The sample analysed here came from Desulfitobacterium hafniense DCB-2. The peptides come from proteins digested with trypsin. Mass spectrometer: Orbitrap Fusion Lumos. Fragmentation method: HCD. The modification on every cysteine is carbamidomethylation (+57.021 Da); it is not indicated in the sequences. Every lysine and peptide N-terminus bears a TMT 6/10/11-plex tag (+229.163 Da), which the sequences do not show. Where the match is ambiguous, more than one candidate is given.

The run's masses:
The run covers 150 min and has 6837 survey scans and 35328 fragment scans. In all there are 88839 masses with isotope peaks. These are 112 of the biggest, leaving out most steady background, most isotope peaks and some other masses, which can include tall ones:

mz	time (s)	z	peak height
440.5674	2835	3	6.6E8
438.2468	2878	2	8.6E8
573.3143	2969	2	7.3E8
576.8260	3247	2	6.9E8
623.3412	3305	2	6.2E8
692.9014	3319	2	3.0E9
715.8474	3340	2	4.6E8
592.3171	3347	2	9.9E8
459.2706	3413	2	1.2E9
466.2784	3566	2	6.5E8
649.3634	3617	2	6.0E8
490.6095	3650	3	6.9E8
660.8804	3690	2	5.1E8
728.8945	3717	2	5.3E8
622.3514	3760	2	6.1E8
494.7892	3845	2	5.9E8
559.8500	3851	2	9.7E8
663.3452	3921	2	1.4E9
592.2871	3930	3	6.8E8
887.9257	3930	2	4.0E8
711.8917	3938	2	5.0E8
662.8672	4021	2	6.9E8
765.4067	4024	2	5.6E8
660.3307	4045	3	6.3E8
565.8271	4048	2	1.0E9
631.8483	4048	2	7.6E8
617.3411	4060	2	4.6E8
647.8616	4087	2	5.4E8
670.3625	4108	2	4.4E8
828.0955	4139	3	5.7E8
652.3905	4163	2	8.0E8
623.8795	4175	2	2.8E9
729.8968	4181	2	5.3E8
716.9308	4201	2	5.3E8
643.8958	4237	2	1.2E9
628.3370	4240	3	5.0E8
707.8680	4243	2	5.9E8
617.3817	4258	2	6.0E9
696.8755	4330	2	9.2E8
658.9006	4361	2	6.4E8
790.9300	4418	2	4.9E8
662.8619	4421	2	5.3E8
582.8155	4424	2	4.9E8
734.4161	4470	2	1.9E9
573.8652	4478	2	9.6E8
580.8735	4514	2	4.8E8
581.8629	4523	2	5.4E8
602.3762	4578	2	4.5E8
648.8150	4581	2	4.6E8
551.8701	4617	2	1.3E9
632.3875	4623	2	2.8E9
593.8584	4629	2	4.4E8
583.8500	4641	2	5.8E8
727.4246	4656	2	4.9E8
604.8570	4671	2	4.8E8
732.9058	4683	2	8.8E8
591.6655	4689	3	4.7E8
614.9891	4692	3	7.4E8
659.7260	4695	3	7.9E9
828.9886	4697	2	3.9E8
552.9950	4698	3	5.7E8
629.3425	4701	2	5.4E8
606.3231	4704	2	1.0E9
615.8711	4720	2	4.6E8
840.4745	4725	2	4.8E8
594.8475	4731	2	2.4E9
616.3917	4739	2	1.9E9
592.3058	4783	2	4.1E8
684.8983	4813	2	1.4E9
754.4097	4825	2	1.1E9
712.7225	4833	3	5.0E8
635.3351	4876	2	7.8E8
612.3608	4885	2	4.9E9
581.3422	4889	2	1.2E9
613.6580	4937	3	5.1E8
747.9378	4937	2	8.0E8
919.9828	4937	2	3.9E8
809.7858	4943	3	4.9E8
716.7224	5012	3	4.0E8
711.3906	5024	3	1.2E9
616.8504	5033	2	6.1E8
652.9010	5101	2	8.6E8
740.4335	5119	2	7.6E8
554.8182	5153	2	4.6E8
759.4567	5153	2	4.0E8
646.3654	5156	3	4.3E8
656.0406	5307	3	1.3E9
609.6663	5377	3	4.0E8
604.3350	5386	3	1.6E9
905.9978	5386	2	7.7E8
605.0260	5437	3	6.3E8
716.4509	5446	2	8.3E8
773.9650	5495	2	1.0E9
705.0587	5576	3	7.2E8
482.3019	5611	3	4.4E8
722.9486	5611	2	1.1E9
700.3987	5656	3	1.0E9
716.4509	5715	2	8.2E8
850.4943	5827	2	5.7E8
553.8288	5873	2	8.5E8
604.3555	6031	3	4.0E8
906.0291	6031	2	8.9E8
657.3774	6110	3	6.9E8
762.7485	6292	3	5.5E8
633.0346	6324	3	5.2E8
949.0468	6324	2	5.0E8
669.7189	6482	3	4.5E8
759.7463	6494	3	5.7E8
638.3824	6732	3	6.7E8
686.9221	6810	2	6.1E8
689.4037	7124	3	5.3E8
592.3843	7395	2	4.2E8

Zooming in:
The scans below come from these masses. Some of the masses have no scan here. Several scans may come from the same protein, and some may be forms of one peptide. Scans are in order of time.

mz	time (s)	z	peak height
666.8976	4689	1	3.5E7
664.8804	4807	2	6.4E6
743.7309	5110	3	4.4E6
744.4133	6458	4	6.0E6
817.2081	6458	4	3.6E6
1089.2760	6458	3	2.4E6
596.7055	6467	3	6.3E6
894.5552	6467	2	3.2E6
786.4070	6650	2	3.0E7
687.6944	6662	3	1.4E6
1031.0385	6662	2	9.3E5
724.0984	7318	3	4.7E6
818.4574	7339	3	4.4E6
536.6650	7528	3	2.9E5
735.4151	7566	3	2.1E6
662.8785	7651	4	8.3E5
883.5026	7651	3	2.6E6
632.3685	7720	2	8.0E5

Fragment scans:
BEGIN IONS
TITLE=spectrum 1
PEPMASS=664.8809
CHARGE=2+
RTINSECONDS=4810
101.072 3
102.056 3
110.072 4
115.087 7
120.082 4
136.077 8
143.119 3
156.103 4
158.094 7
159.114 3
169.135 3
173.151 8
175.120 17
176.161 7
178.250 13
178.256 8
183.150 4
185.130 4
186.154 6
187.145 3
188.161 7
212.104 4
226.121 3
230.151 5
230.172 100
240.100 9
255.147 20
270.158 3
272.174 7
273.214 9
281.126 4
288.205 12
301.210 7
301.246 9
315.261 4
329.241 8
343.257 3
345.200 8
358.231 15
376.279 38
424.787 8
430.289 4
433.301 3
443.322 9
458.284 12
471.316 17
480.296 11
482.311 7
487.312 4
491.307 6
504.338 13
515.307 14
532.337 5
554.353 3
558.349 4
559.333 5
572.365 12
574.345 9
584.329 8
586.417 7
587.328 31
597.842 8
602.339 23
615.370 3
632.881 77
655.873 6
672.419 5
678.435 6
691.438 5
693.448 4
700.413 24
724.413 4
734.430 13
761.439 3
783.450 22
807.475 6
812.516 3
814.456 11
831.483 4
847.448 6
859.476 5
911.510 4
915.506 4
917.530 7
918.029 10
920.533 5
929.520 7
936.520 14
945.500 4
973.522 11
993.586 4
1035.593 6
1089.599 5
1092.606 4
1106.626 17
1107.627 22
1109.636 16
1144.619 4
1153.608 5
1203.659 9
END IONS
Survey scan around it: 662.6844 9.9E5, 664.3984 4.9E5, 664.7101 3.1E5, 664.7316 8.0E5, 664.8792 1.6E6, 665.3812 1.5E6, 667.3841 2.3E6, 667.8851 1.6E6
Ranking:
1. VEELM(+15.99)PLPR (prob. 99%)
Protein: 4Fe-4S ferredoxin (Dhaf_0249, B8G0P8)
Peak assignments: 102.056 -> imm E | 158.094 -> y1-NH3 | 175.120 -> y1 | 230.172 -> cleaved tag | 255.147 -> y2-NH3 | 272.174 -> y2 | 301.246 -> a1 | 329.241 -> b1 | 430.289 -> a2 | 458.284 -> b2 | 482.311 -> y4 | 559.333 -> a3 | 587.328 -> b3 | 632.881 -> p-CH4SO^2 | 655.873 -> p-H2O^2 | 672.419 -> a4 | 678.435 -> y6-CH4SO | 700.413 -> b4 | 783.450 -> b5-CH4SO | 807.475 -> y7-CH4SO | 847.448 -> b5 | 936.520 -> y8-CH4SO | 993.586 -> b7-CH4SO

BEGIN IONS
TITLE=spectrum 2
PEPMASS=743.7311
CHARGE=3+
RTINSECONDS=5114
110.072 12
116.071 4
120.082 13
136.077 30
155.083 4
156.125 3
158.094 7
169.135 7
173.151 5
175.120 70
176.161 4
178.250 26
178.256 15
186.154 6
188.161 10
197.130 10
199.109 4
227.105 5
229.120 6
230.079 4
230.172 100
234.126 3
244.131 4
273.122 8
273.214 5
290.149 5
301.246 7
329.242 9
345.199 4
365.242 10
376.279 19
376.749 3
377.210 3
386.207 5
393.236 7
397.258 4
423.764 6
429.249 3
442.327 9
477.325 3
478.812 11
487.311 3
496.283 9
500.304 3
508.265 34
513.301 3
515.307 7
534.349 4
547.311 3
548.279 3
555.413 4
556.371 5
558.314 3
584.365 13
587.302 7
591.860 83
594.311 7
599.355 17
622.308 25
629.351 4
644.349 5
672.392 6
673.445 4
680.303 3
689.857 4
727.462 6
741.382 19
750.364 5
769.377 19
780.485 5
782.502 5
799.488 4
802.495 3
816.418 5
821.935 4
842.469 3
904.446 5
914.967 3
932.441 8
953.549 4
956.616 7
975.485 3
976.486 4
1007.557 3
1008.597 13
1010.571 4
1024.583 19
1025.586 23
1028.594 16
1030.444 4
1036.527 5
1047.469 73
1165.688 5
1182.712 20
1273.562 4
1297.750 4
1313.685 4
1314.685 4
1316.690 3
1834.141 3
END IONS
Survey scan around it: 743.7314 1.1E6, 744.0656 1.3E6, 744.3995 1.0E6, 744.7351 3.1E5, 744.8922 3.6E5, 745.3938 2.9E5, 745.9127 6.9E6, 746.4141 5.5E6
Ranking:
1. YDNFYDPEKPVIDR (prob. 99%)
Protein: Uncharacterized protein (Dhaf_1087, B8FZS3)
Peak assignments: 120.082 -> imm F | 136.077 -> imm Y | 158.094 -> y1-NH3 | 169.135 -> internal PV-CO | 175.120 -> y1 | 197.130 -> internal PV | 199.109 -> internal PE-CO | 227.105 -> internal PE | 229.120 -> internal ID | 230.079 -> internal DN | 230.172 -> cleaved tag | 273.122 -> y2-NH3 | 290.149 -> y2 | 365.242 -> a1 | 386.207 -> y3-NH3 | 393.236 -> b1 | 478.812 -> y6^2 | 487.311 -> internal EK | 508.265 -> b2 | 584.365 -> internal PEK | 591.860 -> y8^2 | 594.311 -> a3 | 599.355 -> y5 | 622.308 -> b3 | 741.382 -> a4 | 769.377 -> b4 | 780.485 -> internal PEKPV | 904.446 -> a5 | 932.441 -> b5 | 956.616 -> y6 | 1030.444 -> b6-NH3 | 1047.469 -> b6 | 1165.688 -> y8-NH3 | 1182.712 -> y8 | 1273.562 -> b8 | 1297.750 -> y9

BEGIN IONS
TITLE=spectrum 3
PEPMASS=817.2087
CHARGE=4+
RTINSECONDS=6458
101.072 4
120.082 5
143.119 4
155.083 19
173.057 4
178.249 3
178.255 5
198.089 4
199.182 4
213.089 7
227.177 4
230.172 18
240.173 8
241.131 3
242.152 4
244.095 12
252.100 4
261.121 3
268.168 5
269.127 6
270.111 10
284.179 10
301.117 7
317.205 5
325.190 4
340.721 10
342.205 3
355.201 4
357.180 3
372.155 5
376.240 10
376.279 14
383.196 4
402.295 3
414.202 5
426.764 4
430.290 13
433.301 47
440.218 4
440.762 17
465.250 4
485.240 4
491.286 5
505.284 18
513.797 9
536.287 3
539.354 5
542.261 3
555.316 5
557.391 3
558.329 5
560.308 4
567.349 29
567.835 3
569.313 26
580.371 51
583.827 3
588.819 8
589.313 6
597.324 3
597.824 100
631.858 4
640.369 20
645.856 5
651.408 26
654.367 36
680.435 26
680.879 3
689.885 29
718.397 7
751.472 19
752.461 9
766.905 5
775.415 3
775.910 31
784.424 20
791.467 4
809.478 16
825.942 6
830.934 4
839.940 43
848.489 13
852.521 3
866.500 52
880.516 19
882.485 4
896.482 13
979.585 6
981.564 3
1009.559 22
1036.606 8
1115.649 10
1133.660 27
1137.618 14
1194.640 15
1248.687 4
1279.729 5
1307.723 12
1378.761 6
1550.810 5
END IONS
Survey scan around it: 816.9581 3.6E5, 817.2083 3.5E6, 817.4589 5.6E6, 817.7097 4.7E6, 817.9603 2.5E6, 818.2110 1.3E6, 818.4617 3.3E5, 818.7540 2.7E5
Ranking:
1. SIHLAEEQGLAGDQIIIDPGIGGTAFGK (prob. 99%)
Protein: Dihydropteroate synthase (Dhaf_0151, B8FZD6)
Peak assignments: 101.072 -> imm Q | 120.082 -> imm F | 155.083 -> internal PG | 173.057 -> internal GD | 199.182 -> internal II-CO | 213.089 -> internal DP | 227.177 -> internal II | 230.172 -> cleaved tag | 242.152 -> internal QI | 244.095 -> internal DQ | 268.168 -> internal PGI | 270.111 -> internal DPG | 284.179 -> b3^2 | 301.117 -> internal GDQ | 317.205 -> b1 | 325.190 -> internal PGIG | 340.721 -> b4^2 | 342.205 -> internal IID | 357.180 -> internal DQI | 372.155 -> internal AGDQ | 376.240 -> b5^2 | 376.279 -> y1 | 383.196 -> internal IDPG | 402.295 -> a2 | 414.202 -> internal GDQI | 430.290 -> b2 | 433.301 -> y2 | 440.762 -> b6^2 | 505.284 -> b7^2 | 539.354 -> a3 | 558.329 -> y10-H2O^2 | 560.308 -> b8-H2O^2 | 567.349 -> b3 | 569.313 -> b8^2 | 580.371 -> y3 | 588.819 -> b9-H2O^2 | 589.313 -> b9-NH3^2 | 597.824 -> b9^2 | 645.856 -> b10-NH3^2 | 651.408 -> y4 | 654.367 -> b10^2 | 680.435 -> b4 | 680.879 -> b11-H2O^2 | 689.885 -> b11^2 | 718.397 -> b12^2 | 751.472 -> b5 | 752.461 -> y5 | 766.905 -> b13-H2O^2 | 775.910 -> b13^2 | 791.467 -> y6-H2O | 809.478 -> y6 | 830.934 -> b14-H2O^2 | 839.940 -> b14^2 | 848.489 -> y7-H2O | 852.521 -> a6 | 866.500 -> y7 | 880.516 -> b6 | 896.482 -> b15^2 | 979.585 -> y8 | 981.564 -> a7 | 1009.559 -> b7 | 1036.606 -> y9 | 1115.649 -> y10-H2O | 1133.660 -> y10 | 1137.618 -> b8 | 1194.640 -> b9 | 1248.687 -> y11 | 1279.729 -> a10 | 1307.723 -> b10 | 1378.761 -> b11 | 1550.810 -> b13

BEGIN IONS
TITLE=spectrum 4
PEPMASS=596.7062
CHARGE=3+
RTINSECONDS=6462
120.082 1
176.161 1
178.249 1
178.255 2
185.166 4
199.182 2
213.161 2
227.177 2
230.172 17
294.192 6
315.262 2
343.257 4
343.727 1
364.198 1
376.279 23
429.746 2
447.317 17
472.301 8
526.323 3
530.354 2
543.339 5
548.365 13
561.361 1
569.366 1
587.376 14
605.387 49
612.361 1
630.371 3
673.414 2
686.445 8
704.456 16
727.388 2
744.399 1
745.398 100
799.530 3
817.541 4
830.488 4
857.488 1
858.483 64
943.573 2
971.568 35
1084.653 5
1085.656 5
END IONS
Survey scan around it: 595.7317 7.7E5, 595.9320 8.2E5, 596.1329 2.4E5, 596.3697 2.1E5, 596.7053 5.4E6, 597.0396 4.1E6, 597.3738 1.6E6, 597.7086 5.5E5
Ranking:
1. IEASDILLVGTAK (prob. 99%)
Protein: Dihydropteroate synthase (Dhaf_0151, B8FZD6)
Peak assignments: 185.166 -> internal LV-CO | 199.182 -> internal IL-CO | 213.161 -> internal LV | 227.177 -> internal IL | 230.172 -> cleaved tag | 294.192 -> y4-H2O^2 | 315.262 -> a1 | 343.257 -> b1 | 343.727 -> y5-H2O^2 | 376.279 -> y1 | 447.317 -> y2 | 472.301 -> b2 | 530.354 -> y3-H2O | 543.339 -> b3 | 548.365 -> y3 | 587.376 -> y4-H2O | 605.387 -> y4 | 612.361 -> b4-H2O | 630.371 -> b4 | 686.445 -> y5-H2O | 704.456 -> y5 | 727.388 -> b5-H2O | 745.398 -> b5 | 799.530 -> y6-H2O | 817.541 -> y6 | 830.488 -> a6 | 858.483 -> b6 | 943.573 -> a7 | 971.568 -> b7 | 1084.653 -> b8 | 1085.656 -> b8 13C

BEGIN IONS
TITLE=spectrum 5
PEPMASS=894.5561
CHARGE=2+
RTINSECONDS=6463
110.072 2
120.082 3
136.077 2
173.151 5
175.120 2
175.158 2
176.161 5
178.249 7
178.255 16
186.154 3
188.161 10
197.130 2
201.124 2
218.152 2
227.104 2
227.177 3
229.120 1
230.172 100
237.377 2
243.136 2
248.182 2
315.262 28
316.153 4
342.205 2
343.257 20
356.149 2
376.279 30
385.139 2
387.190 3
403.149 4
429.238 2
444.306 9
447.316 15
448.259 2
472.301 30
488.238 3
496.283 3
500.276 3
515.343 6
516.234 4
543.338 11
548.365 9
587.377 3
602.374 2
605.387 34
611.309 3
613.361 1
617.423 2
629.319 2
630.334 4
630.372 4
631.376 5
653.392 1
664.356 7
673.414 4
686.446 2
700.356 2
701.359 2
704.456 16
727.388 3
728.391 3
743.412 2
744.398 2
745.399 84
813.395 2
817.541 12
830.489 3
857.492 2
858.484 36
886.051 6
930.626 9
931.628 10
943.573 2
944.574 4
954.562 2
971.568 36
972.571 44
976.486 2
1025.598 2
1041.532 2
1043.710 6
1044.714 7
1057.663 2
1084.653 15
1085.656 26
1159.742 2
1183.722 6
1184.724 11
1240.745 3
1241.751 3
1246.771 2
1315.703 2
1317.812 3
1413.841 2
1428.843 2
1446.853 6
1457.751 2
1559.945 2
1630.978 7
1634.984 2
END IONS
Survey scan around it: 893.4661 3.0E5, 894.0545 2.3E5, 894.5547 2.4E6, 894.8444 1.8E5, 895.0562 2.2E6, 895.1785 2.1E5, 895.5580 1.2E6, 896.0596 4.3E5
The same neutral mass as scan 4, at another charge and at about the same time. Recurring here: scan 4's b7, b8, y1, y2, y3, y4, y5 and y6.
Ranking:
1. IEASDILLVGTAK (prob. 99%)
Protein: Dihydropteroate synthase (Dhaf_0151, B8FZD6)
Peak assignments: 201.124 -> internal DI-CO | 227.177 -> internal IL | 229.120 -> internal DI | 230.172 -> cleaved tag | 315.262 -> a1 | 316.153 -> internal SDI | 342.205 -> internal DIL | 343.257 -> b1 | 376.279 -> y1 | 387.190 -> internal ASDI | 403.149 -> internal EASD | 429.238 -> internal SDIL | 444.306 -> a2 | 447.316 -> y2 | 472.301 -> b2 | 515.343 -> a3 | 543.338 -> b3 | 548.365 -> y3 | 587.377 -> y4-H2O | 602.374 -> a4 | 605.387 -> y4 | 630.372 -> b4 | 686.446 -> y5-H2O | 704.456 -> y5 | 727.388 -> b5-H2O | 745.399 -> b5 | 817.541 -> y6 | 830.489 -> a6 | 858.484 -> b6 | 930.626 -> y7 | 931.628 -> y7 13C | 943.573 -> a7 | 971.568 -> b7 | 1043.710 -> y8 | 1044.714 -> y8 13C | 1084.653 -> b8 | 1183.722 -> b9 | 1240.745 -> b10 | 1241.751 -> b10 13C

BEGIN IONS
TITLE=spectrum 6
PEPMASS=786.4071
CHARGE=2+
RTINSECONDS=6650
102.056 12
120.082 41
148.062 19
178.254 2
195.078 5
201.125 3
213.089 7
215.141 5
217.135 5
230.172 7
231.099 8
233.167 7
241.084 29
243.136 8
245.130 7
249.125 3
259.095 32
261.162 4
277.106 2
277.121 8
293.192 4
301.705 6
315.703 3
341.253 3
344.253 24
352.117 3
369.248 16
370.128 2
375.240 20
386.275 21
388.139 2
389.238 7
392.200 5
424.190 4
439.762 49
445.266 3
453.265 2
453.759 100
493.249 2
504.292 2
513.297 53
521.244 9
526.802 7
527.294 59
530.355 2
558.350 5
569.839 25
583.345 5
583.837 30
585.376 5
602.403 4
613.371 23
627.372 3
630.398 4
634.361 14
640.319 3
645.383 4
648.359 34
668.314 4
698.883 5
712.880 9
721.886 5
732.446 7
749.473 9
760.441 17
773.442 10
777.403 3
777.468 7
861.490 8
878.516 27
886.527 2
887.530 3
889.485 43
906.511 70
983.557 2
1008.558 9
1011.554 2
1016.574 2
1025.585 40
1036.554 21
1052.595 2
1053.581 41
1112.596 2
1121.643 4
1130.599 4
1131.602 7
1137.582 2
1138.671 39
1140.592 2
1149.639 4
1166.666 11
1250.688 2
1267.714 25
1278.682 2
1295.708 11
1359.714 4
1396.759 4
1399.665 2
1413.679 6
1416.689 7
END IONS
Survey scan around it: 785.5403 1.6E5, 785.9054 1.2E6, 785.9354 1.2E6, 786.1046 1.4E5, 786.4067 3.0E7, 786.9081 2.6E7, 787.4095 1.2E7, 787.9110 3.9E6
Ranking:
1. RPFFEFLEEE (prob. 99%)
Protein: 4Fe-4S ferredoxin (Dhaf_0249, B8G0P8)
Peak assignments: 102.056 -> imm E | 120.082 -> imm F | 148.062 -> y1 | 215.141 -> internal LE-CO | 217.135 -> internal PF-CO | 230.172 -> cleaved tag | 233.167 -> internal FL-CO | 243.136 -> internal LE | 245.130 -> internal PF | 249.125 -> internal FE-CO | 259.095 -> y2-H2O | 261.162 -> internal FL | 277.106 -> y2 | 277.121 -> internal FE | 386.275 -> b1 | 388.139 -> y3-H2O | 392.200 -> internal PFF | 424.190 -> internal FFE | 453.759 -> b5^2 | 521.244 -> internal PFFE | 527.294 -> b6^2 | 583.837 -> b7^2 | 602.403 -> a3 | 613.371 -> b3-NH3 | 630.398 -> b3 | 648.359 -> b8^2 | 668.314 -> internal PFFEF | 712.880 -> b9^2 | 749.473 -> a4 | 760.441 -> b4-NH3 | 777.403 -> p-H2O^2 | 777.468 -> b4 | 878.516 -> a5 | 889.485 -> b5-NH3 | 906.511 -> b5 | 1025.585 -> a6 | 1036.554 -> b6-NH3 | 1053.581 -> b6 | 1138.671 -> a7 | 1149.639 -> b7-NH3 | 1166.666 -> b7 | 1267.714 -> a8 | 1278.682 -> b8-NH3 | 1295.708 -> b8

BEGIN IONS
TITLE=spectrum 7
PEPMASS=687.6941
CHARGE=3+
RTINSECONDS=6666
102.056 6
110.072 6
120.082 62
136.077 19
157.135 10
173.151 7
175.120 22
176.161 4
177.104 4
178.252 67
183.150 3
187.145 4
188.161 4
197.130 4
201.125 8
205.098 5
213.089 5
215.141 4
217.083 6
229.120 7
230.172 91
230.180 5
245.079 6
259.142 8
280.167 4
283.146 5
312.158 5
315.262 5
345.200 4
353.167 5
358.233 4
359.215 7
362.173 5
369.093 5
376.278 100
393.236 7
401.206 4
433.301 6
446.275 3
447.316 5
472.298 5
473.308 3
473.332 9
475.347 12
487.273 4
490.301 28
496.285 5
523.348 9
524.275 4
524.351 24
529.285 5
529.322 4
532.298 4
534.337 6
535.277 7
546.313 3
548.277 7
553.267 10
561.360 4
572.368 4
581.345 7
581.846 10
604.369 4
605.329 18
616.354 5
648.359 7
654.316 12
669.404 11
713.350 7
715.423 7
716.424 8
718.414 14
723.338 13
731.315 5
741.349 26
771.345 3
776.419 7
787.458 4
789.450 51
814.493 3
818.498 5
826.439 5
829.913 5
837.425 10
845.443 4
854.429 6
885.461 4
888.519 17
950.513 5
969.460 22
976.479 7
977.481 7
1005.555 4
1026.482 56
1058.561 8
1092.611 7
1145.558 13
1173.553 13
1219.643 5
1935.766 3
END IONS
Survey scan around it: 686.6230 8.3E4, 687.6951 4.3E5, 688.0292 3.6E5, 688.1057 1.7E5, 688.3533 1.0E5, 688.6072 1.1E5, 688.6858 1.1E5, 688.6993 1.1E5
Ranking:
1. YCTSLDGFVAIDTLTR (prob. 99%)
Protein: 4Fe-4S ferredoxin (Dhaf_0249, B8G0P8)
Peak assignments: 120.082 -> imm F | 136.077 -> imm Y | 175.120 -> y1 | 230.172 -> cleaved tag | 259.142 -> y2-NH3 | 393.236 -> b1 | 401.206 -> internal AIDT | 490.301 -> y4 | 553.267 -> b2 | 605.329 -> y5 | 654.316 -> b3 | 713.350 -> a4 | 718.414 -> y6 | 723.338 -> b4-H2O | 741.349 -> b4 | 789.450 -> y7 | 826.439 -> a5 | 854.429 -> b5 | 888.519 -> y8 | 969.460 -> b6 | 1026.482 -> b7 | 1092.611 -> y10 | 1145.558 -> a8 | 1173.553 -> b8

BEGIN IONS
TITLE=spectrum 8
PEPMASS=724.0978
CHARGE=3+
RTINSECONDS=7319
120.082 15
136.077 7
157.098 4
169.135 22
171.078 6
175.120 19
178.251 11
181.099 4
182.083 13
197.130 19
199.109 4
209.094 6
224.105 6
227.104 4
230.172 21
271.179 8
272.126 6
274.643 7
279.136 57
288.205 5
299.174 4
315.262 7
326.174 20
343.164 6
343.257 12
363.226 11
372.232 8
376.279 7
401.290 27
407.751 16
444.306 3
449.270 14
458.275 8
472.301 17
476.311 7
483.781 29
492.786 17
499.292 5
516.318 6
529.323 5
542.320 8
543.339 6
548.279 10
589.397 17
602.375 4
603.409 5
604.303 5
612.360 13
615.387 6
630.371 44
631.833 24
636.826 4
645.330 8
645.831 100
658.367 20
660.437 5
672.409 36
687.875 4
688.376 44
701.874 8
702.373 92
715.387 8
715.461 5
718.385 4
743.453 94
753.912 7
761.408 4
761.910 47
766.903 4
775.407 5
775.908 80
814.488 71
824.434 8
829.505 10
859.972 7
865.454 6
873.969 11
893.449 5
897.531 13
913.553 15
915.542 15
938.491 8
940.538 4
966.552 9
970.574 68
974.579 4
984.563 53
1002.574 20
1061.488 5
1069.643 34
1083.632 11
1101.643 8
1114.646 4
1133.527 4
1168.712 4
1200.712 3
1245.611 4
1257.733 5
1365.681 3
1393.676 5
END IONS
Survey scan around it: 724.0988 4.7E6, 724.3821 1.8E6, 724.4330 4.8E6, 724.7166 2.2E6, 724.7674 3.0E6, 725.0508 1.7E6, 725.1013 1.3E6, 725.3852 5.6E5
Ranking:
1. LEGTLATSVVGVAAGVDILR (prob. 99%)
Protein: Dihydropteroate synthase (Dhaf_0151, B8FZD6)
Peak assignments: 157.098 -> internal VG | 175.120 -> y1 | 230.172 -> cleaved tag | 271.179 -> y2-NH3 | 272.126 -> internal GVD | 288.205 -> y2 | 299.174 -> internal GVAA | 315.262 -> a1 | 343.164 -> internal AGVD | 343.257 -> b1 | 401.290 -> y3 | 444.306 -> a2 | 472.301 -> b2 | 499.292 -> y4-NH3 | 516.318 -> y4 | 529.323 -> b3 | 602.375 -> a4 | 612.360 -> b4-H2O | 615.387 -> y5 | 630.371 -> b4 | 672.409 -> y6 | 715.461 -> a5 | 743.453 -> b5 | 814.488 -> b6 | 897.531 -> b7-H2O | 913.553 -> y9 | 915.542 -> b7 | 970.574 -> y10 | 974.579 -> a8 | 984.563 -> b8-H2O | 1002.574 -> b8 | 1069.643 -> y11 | 1083.632 -> b9-H2O | 1101.643 -> b9 | 1168.712 -> y12 | 1200.712 -> b10 | 1257.733 -> b11

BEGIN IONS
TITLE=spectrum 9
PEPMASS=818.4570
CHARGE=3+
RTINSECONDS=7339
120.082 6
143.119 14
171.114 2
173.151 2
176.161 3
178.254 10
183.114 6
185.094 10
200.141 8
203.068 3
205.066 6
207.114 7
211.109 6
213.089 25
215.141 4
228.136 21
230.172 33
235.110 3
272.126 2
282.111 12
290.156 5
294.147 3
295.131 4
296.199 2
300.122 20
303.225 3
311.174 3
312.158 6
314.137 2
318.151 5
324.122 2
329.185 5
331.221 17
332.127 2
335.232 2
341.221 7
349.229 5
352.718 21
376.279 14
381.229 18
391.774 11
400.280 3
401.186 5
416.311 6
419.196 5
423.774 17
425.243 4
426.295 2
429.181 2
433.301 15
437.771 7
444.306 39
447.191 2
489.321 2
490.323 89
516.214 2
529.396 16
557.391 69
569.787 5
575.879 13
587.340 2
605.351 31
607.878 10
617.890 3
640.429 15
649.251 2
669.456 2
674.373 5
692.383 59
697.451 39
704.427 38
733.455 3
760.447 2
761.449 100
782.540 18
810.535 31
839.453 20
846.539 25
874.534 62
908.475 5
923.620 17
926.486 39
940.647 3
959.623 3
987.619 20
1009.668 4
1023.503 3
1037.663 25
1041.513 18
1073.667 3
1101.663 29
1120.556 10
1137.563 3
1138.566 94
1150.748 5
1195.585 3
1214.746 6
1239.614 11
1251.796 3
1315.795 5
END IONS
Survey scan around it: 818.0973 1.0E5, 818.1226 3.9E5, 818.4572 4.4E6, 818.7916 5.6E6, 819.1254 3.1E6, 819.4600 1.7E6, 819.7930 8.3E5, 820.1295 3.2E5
Ranking:
1. TLIM(+15.99)GILNLTPDSFSDGGK (prob. 99%)
Protein: Dihydropteroate synthase (Dhaf_0151, B8FZD6)
Peak assignments: 120.082 -> imm F | 143.119 -> internal GI-CO | 171.114 -> internal GI | 185.094 -> internal PD-CO | 200.141 -> internal LN-CO | 203.068 -> internal DS | 205.066 -> internal M(+15.99)G | 207.114 -> internal SF-CO | 213.089 -> internal PD | 215.141 -> internal LT | 228.136 -> internal LN | 230.172 -> cleaved tag | 235.110 -> internal SF | 282.111 -> internal PDS-H2O | 300.122 -> internal PDS | 303.225 -> a1 | 311.174 -> internal NLT-H2O | 314.137 -> internal TPD | 318.151 -> internal IM(+15.99)G | 329.185 -> internal NLT | 331.221 -> b1 | 341.221 -> internal ILN | 376.279 -> y1 | 416.311 -> a2 | 426.295 -> b2-H2O | 433.301 -> y2 | 444.306 -> b2 | 447.191 -> internal PDSF | 490.323 -> y3 | 529.396 -> a3 | 557.391 -> b3 | 569.787 -> y9^2 | 587.340 -> y4-H2O | 605.351 -> y4 | 640.429 -> b4-CH4SO | 649.251 -> internal PDSFSD | 674.373 -> y5-H2O | 692.383 -> y5 | 697.451 -> b5-CH4SO | 704.427 -> b4 | 733.455 -> a5 | 761.449 -> b5 | 810.535 -> b6-CH4SO | 839.453 -> y6 | 846.539 -> a6 | 874.534 -> b6 | 908.475 -> y7-H2O | 923.620 -> b7-CH4SO | 926.486 -> y7 | 959.623 -> a7 | 987.619 -> b7 | 1023.503 -> y8-H2O | 1037.663 -> b8-CH4SO | 1041.513 -> y8 | 1073.667 -> a8 | 1101.663 -> b8 | 1120.556 -> y9-H2O | 1138.566 -> y9 | 1150.748 -> b9-CH4SO | 1214.746 -> b9 | 1239.614 -> y10 | 1251.796 -> b10-CH4SO | 1315.795 -> b10

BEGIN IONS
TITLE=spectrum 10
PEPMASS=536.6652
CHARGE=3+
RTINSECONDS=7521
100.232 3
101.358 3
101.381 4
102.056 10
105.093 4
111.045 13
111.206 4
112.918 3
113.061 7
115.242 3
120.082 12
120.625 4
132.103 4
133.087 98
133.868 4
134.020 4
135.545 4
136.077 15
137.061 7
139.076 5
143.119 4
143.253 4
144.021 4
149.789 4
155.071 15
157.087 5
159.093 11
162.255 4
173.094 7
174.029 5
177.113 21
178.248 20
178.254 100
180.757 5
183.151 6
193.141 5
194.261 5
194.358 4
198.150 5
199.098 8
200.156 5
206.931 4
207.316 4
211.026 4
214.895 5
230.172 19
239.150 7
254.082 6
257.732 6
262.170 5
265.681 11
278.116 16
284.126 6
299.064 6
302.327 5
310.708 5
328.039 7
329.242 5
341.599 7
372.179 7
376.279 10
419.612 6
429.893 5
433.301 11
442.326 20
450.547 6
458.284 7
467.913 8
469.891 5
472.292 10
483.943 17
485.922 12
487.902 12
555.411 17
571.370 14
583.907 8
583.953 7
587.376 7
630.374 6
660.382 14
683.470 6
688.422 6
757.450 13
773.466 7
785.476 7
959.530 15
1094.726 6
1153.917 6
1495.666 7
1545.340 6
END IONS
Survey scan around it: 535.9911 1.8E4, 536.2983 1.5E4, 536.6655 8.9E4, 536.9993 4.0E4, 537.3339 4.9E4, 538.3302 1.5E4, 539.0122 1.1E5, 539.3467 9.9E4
Ranking: no confident match

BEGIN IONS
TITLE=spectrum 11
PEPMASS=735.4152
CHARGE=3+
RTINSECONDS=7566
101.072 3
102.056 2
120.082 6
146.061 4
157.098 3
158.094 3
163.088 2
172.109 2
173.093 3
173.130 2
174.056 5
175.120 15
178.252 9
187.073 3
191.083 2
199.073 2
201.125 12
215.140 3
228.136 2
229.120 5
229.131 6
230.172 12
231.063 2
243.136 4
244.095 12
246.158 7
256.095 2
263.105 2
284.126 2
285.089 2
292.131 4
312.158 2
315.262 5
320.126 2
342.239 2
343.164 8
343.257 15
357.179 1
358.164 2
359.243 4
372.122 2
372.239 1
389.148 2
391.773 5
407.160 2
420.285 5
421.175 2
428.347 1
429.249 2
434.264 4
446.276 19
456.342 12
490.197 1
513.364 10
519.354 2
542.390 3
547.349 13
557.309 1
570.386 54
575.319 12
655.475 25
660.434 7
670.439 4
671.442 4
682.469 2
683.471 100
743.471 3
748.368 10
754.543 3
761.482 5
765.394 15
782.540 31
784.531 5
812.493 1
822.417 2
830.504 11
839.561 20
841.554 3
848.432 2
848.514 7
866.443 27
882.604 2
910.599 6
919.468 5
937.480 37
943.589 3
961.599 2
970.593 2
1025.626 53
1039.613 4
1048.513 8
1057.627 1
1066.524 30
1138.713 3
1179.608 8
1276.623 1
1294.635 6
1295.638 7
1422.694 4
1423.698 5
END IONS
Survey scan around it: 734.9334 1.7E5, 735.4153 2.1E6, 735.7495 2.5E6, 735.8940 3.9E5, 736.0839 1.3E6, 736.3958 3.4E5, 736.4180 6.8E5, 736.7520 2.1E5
Ranking:
1. LLGGLVGADLEATW(+3.99)ESIAR (prob. 90%)
Protein: 4Fe-4S ferredoxin (Dhaf_0249, B8G0P8)
Peak assignments: 102.056 -> imm E | 157.098 -> internal VG | 158.094 -> y1-NH3 | 173.093 -> internal AT | 173.130 -> internal SI-CO | 175.120 -> y1 | 187.073 -> internal AD | 201.125 -> internal SI | 215.140 -> internal LE-CO | 228.136 -> internal LGG | 229.120 -> internal DL | 229.131 -> y2-NH3 | 230.172 -> cleaved tag | 243.136 -> internal LE | 244.095 -> internal GAD | 246.158 -> y2 | 292.131 -> internal TW(+3.99) | 315.262 -> a1 | 320.126 -> internal W(+3.99)E | 343.164 -> internal VGAD | 343.257 -> b1 | 357.179 -> internal GADL | 358.164 -> internal DLE | 359.243 -> y3 | 389.148 -> internal W(+3.99)ES-H2O | 407.160 -> internal W(+3.99)ES | 421.175 -> internal TW(+3.99)E | 428.347 -> a2 | 429.249 -> y4-NH3 | 446.276 -> y4 | 456.342 -> b2 | 513.364 -> b3 | 542.390 -> a4 | 557.309 -> y5-H2O | 570.386 -> b4 | 575.319 -> y5 | 655.475 -> a5 | 683.471 -> b5 | 748.368 -> y6-NH3 | 754.543 -> a6 | 765.394 -> y6 | 782.540 -> b6 | 839.561 -> b7 | 848.432 -> y7-H2O | 866.443 -> y7 | 882.604 -> a8 | 910.599 -> b8 | 919.468 -> y8-H2O | 937.480 -> y8 | 1025.626 -> b9 | 1048.513 -> y9-H2O | 1066.524 -> y9 | 1138.713 -> b10 | 1179.608 -> y10 | 1276.623 -> y11-H2O | 1294.635 -> y11 | 1295.638 -> y11 13C | 1422.694 -> y13 | 1423.698 -> y13 13C

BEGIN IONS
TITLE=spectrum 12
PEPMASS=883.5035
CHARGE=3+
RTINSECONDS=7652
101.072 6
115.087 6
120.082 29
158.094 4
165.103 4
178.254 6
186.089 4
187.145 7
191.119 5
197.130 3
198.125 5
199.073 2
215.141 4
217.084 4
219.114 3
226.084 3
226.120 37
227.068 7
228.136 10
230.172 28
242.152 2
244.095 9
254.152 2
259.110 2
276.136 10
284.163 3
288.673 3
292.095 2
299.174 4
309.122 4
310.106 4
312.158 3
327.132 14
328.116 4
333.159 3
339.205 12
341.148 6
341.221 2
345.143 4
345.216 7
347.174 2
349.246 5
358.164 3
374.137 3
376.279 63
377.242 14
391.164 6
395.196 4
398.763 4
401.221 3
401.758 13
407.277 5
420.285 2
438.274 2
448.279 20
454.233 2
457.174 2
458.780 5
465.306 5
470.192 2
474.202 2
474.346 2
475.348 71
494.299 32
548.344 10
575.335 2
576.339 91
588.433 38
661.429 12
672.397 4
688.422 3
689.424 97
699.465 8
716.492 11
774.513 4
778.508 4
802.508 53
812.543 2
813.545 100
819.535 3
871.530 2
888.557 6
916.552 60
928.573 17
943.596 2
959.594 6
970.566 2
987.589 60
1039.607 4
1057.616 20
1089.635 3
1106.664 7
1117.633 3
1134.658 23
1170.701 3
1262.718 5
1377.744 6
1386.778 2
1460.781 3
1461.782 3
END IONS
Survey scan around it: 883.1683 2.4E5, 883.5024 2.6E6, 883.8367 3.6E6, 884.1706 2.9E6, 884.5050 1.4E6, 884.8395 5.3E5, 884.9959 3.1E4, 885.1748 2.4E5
Ranking:
1. FAQILNAFQDTIEDPQIVK (prob. 99%)
Protein: 4Fe-4S ferredoxin (Dhaf_0249, B8G0P8)
Peak assignments: 101.072 -> imm Q | 120.082 -> imm F | 158.094 -> internal NA-CO | 186.089 -> internal NA | 187.145 -> internal TI-CO | 191.119 -> internal AF-CO | 197.130 -> internal TI-H2O | 198.125 -> internal PQ-CO | 199.073 -> internal DT-H2O | 215.141 -> internal TI | 217.084 -> internal DT | 219.114 -> internal AF | 226.120 -> internal PQ | 228.136 -> internal LN | 230.172 -> cleaved tag | 242.152 -> internal QI | 244.095 -> internal QD | 276.136 -> internal FQ | 299.174 -> internal LNA | 327.132 -> internal QDT-H2O | 333.159 -> internal NAF | 339.205 -> internal PQI | 341.148 -> internal DPQ | 341.221 -> internal ILN | 345.143 -> internal QDT | 347.174 -> internal AFQ | 349.246 -> a1 | 358.164 -> internal IED | 376.279 -> y1 | 377.242 -> b1 | 391.164 -> internal FQD | 398.763 -> y5-NH3^2 | 407.277 -> y5^2 | 420.285 -> a2 | 438.274 -> internal PQIV | 448.279 -> b2 | 454.233 -> internal DPQI | 470.192 -> internal EDPQ | 475.348 -> y2 | 548.344 -> a3 | 576.339 -> b3 | 588.433 -> y3 | 661.429 -> a4 | 672.397 -> b4-NH3 | 689.424 -> b4 | 699.465 -> y4-NH3 | 716.492 -> y4 | 774.513 -> a5 | 802.508 -> b5 | 813.545 -> y5 | 888.557 -> a6 | 916.552 -> b6 | 928.573 -> y6 | 959.594 -> a7 | 970.566 -> b7-NH3 | 987.589 -> b7 | 1039.607 -> y7-H2O | 1057.616 -> y7 | 1106.664 -> a8 | 1117.633 -> b8-NH3 | 1134.658 -> b8 | 1170.701 -> y8 | 1262.718 -> b9 | 1377.744 -> b10 | 1386.778 -> y10 | 1460.781 -> b11-H2O | 1461.782 -> b11-H2O 13C

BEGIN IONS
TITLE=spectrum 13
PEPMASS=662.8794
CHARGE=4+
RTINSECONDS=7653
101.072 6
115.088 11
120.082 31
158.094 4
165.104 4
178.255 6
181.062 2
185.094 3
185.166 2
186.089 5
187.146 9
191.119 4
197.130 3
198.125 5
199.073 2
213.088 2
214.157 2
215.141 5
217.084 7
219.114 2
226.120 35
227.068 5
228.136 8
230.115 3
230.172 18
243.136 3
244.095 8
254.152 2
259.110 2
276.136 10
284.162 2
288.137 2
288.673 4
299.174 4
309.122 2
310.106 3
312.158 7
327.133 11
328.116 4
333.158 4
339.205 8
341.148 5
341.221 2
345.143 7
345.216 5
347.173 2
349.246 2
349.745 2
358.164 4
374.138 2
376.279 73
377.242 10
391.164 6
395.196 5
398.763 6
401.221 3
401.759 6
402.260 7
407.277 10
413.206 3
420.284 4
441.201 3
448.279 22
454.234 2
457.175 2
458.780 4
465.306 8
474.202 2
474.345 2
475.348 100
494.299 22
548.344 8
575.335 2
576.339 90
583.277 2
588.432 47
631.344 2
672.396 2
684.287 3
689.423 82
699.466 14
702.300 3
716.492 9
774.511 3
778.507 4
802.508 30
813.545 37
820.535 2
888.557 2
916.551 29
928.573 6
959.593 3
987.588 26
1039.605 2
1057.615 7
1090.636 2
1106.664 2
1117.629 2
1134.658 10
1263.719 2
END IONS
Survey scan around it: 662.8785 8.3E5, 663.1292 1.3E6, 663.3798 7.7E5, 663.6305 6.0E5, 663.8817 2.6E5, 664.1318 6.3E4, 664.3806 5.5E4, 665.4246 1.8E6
The same neutral mass as scan 12, in a different charge state and at about the same time. Shared peaks include that scan's y1, y2, y3, y4, y5, y5^2, y6 and y7.
Ranking:
1. FAQILNAFQDTIEDPQIVK (prob. 99%)
Protein: 4Fe-4S ferredoxin (Dhaf_0249, B8G0P8)
Peak assignments: 101.072 -> imm Q | 120.082 -> imm F | 158.094 -> internal NA-CO | 185.094 -> internal DP-CO | 186.089 -> internal NA | 187.146 -> internal TI-CO | 191.119 -> internal AF-CO | 197.130 -> internal TI-H2O | 198.125 -> internal PQ-CO | 199.073 -> internal DT-H2O | 213.088 -> internal DP | 215.141 -> internal TI | 217.084 -> internal DT | 219.114 -> internal AF | 226.120 -> internal PQ | 228.136 -> internal LN | 230.172 -> cleaved tag | 243.136 -> internal IE | 244.095 -> internal QD | 276.136 -> internal FQ | 299.174 -> internal LNA | 327.133 -> internal QDT-H2O | 333.158 -> internal NAF | 339.205 -> internal PQI | 341.148 -> internal DPQ | 341.221 -> internal ILN | 345.143 -> internal QDT | 347.173 -> internal AFQ | 349.246 -> a1 | 358.164 -> internal IED | 376.279 -> y1 | 377.242 -> b1 | 391.164 -> internal FQD | 398.763 -> y5-NH3^2 | 407.277 -> y5^2 | 420.284 -> a2 | 448.279 -> b2 | 454.234 -> internal DPQI | 475.348 -> y2 | 548.344 -> a3 | 576.339 -> b3 | 588.432 -> y3 | 672.396 -> b4-NH3 | 689.423 -> b4 | 699.466 -> y4-NH3 | 716.492 -> y4 | 774.511 -> a5 | 802.508 -> b5 | 813.545 -> y5 | 888.557 -> a6 | 916.551 -> b6 | 928.573 -> y6 | 959.593 -> a7 | 987.588 -> b7 | 1039.605 -> y7-H2O | 1057.615 -> y7 | 1106.664 -> a8 | 1117.629 -> b8-NH3 | 1134.658 -> b8

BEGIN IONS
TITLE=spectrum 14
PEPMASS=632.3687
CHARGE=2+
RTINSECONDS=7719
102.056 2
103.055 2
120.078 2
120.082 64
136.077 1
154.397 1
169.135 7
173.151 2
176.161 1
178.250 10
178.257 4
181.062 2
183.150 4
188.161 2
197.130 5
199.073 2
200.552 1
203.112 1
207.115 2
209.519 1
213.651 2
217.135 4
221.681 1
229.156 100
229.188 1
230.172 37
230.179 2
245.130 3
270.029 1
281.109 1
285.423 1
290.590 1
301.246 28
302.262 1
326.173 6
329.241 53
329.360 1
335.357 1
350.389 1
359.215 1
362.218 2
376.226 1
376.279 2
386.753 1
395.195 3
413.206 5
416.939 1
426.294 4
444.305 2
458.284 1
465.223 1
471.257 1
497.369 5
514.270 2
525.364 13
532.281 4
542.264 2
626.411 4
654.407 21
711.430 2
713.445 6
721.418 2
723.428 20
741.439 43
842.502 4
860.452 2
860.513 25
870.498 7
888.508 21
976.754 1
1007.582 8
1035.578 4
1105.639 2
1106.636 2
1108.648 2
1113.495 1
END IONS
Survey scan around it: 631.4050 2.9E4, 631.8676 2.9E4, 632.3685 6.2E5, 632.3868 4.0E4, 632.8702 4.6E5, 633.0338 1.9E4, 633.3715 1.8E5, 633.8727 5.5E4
Ranking:
1. VPVESFFPL (prob. 99%)
Protein: 4Fe-4S ferredoxin (Dhaf_0249, B8G0P8)
Peak assignments: 102.056 -> imm E | 120.082 -> imm F | 169.135 -> internal PV-CO | 197.130 -> internal PV | 217.135 -> internal FP-CO | 229.156 -> y2 | 230.172 -> cleaved tag | 245.130 -> internal FP | 301.246 -> a1 | 326.173 -> internal PVE | 329.241 -> b1 | 376.226 -> y3 | 413.206 -> internal PVES | 426.294 -> b2 | 497.369 -> a3 | 525.364 -> b3 | 626.411 -> a4 | 654.407 -> b4 | 713.445 -> a5 | 723.428 -> b5-H2O | 741.439 -> b5 | 860.513 -> a6 | 870.498 -> b6-H2O | 888.508 -> b6 | 1007.582 -> a7 | 1035.578 -> b7

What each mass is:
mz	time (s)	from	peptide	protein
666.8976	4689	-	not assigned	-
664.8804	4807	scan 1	VEELM(+15.99)PLPR	4Fe-4S ferredoxin (B8G0P8)
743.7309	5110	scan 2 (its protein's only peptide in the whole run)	YDNFYDPEKPVIDR	Uncharacterized protein (B8FZS3) (rests on one peptide)
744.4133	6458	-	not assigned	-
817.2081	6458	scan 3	SIHLAEEQGLAGDQIIIDPGIGGTAFGK	Dihydropteroate synthase (B8FZD6)
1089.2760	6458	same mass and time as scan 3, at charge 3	SIHLAEEQGLAGDQIIIDPGIGGTAFGK	Dihydropteroate synthase (B8FZD6)
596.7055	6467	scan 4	IEASDILLVGTAK	Dihydropteroate synthase (B8FZD6)
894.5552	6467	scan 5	IEASDILLVGTAK	Dihydropteroate synthase (B8FZD6)
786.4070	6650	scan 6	RPFFEFLEEE	4Fe-4S ferredoxin (B8G0P8)
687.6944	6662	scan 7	YCTSLDGFVAIDTLTR	4Fe-4S ferredoxin (B8G0P8)
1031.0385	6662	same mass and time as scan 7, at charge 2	YCTSLDGFVAIDTLTR	4Fe-4S ferredoxin (B8G0P8)
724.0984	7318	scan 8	LEGTLATSVVGVAAGVDILR	Dihydropteroate synthase (B8FZD6)
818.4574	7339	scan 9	TLIM(+15.99)GILNLTPDSFSDGGK	Dihydropteroate synthase (B8FZD6)
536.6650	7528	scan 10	not assigned	-
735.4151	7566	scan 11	LLGGLVGADLEATW(+3.99)ESIAR	4Fe-4S ferredoxin (B8G0P8)
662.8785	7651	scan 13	FAQILNAFQDTIEDPQIVK	4Fe-4S ferredoxin (B8G0P8)
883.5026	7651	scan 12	FAQILNAFQDTIEDPQIVK	4Fe-4S ferredoxin (B8G0P8)
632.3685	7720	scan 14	VPVESFFPL	4Fe-4S ferredoxin (B8G0P8)

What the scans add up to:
- Scans 1, 6, 7, 11, 12, 13 and 14: 6 peptides of 4Fe-4S ferredoxin (Dhaf_0249, B8G0P8). These scans cover residues 22-30, 52-67, 152-170, 366-374, 464-482 and 528-537 of its 537 residues.
- Scans 3, 4, 5, 8 and 9: 4 peptides of Dihydropteroate synthase (Dhaf_0151, B8FZD6). These scans cover residues 78-90, 141-159, 288-315 and 359-378 of its 407 residues.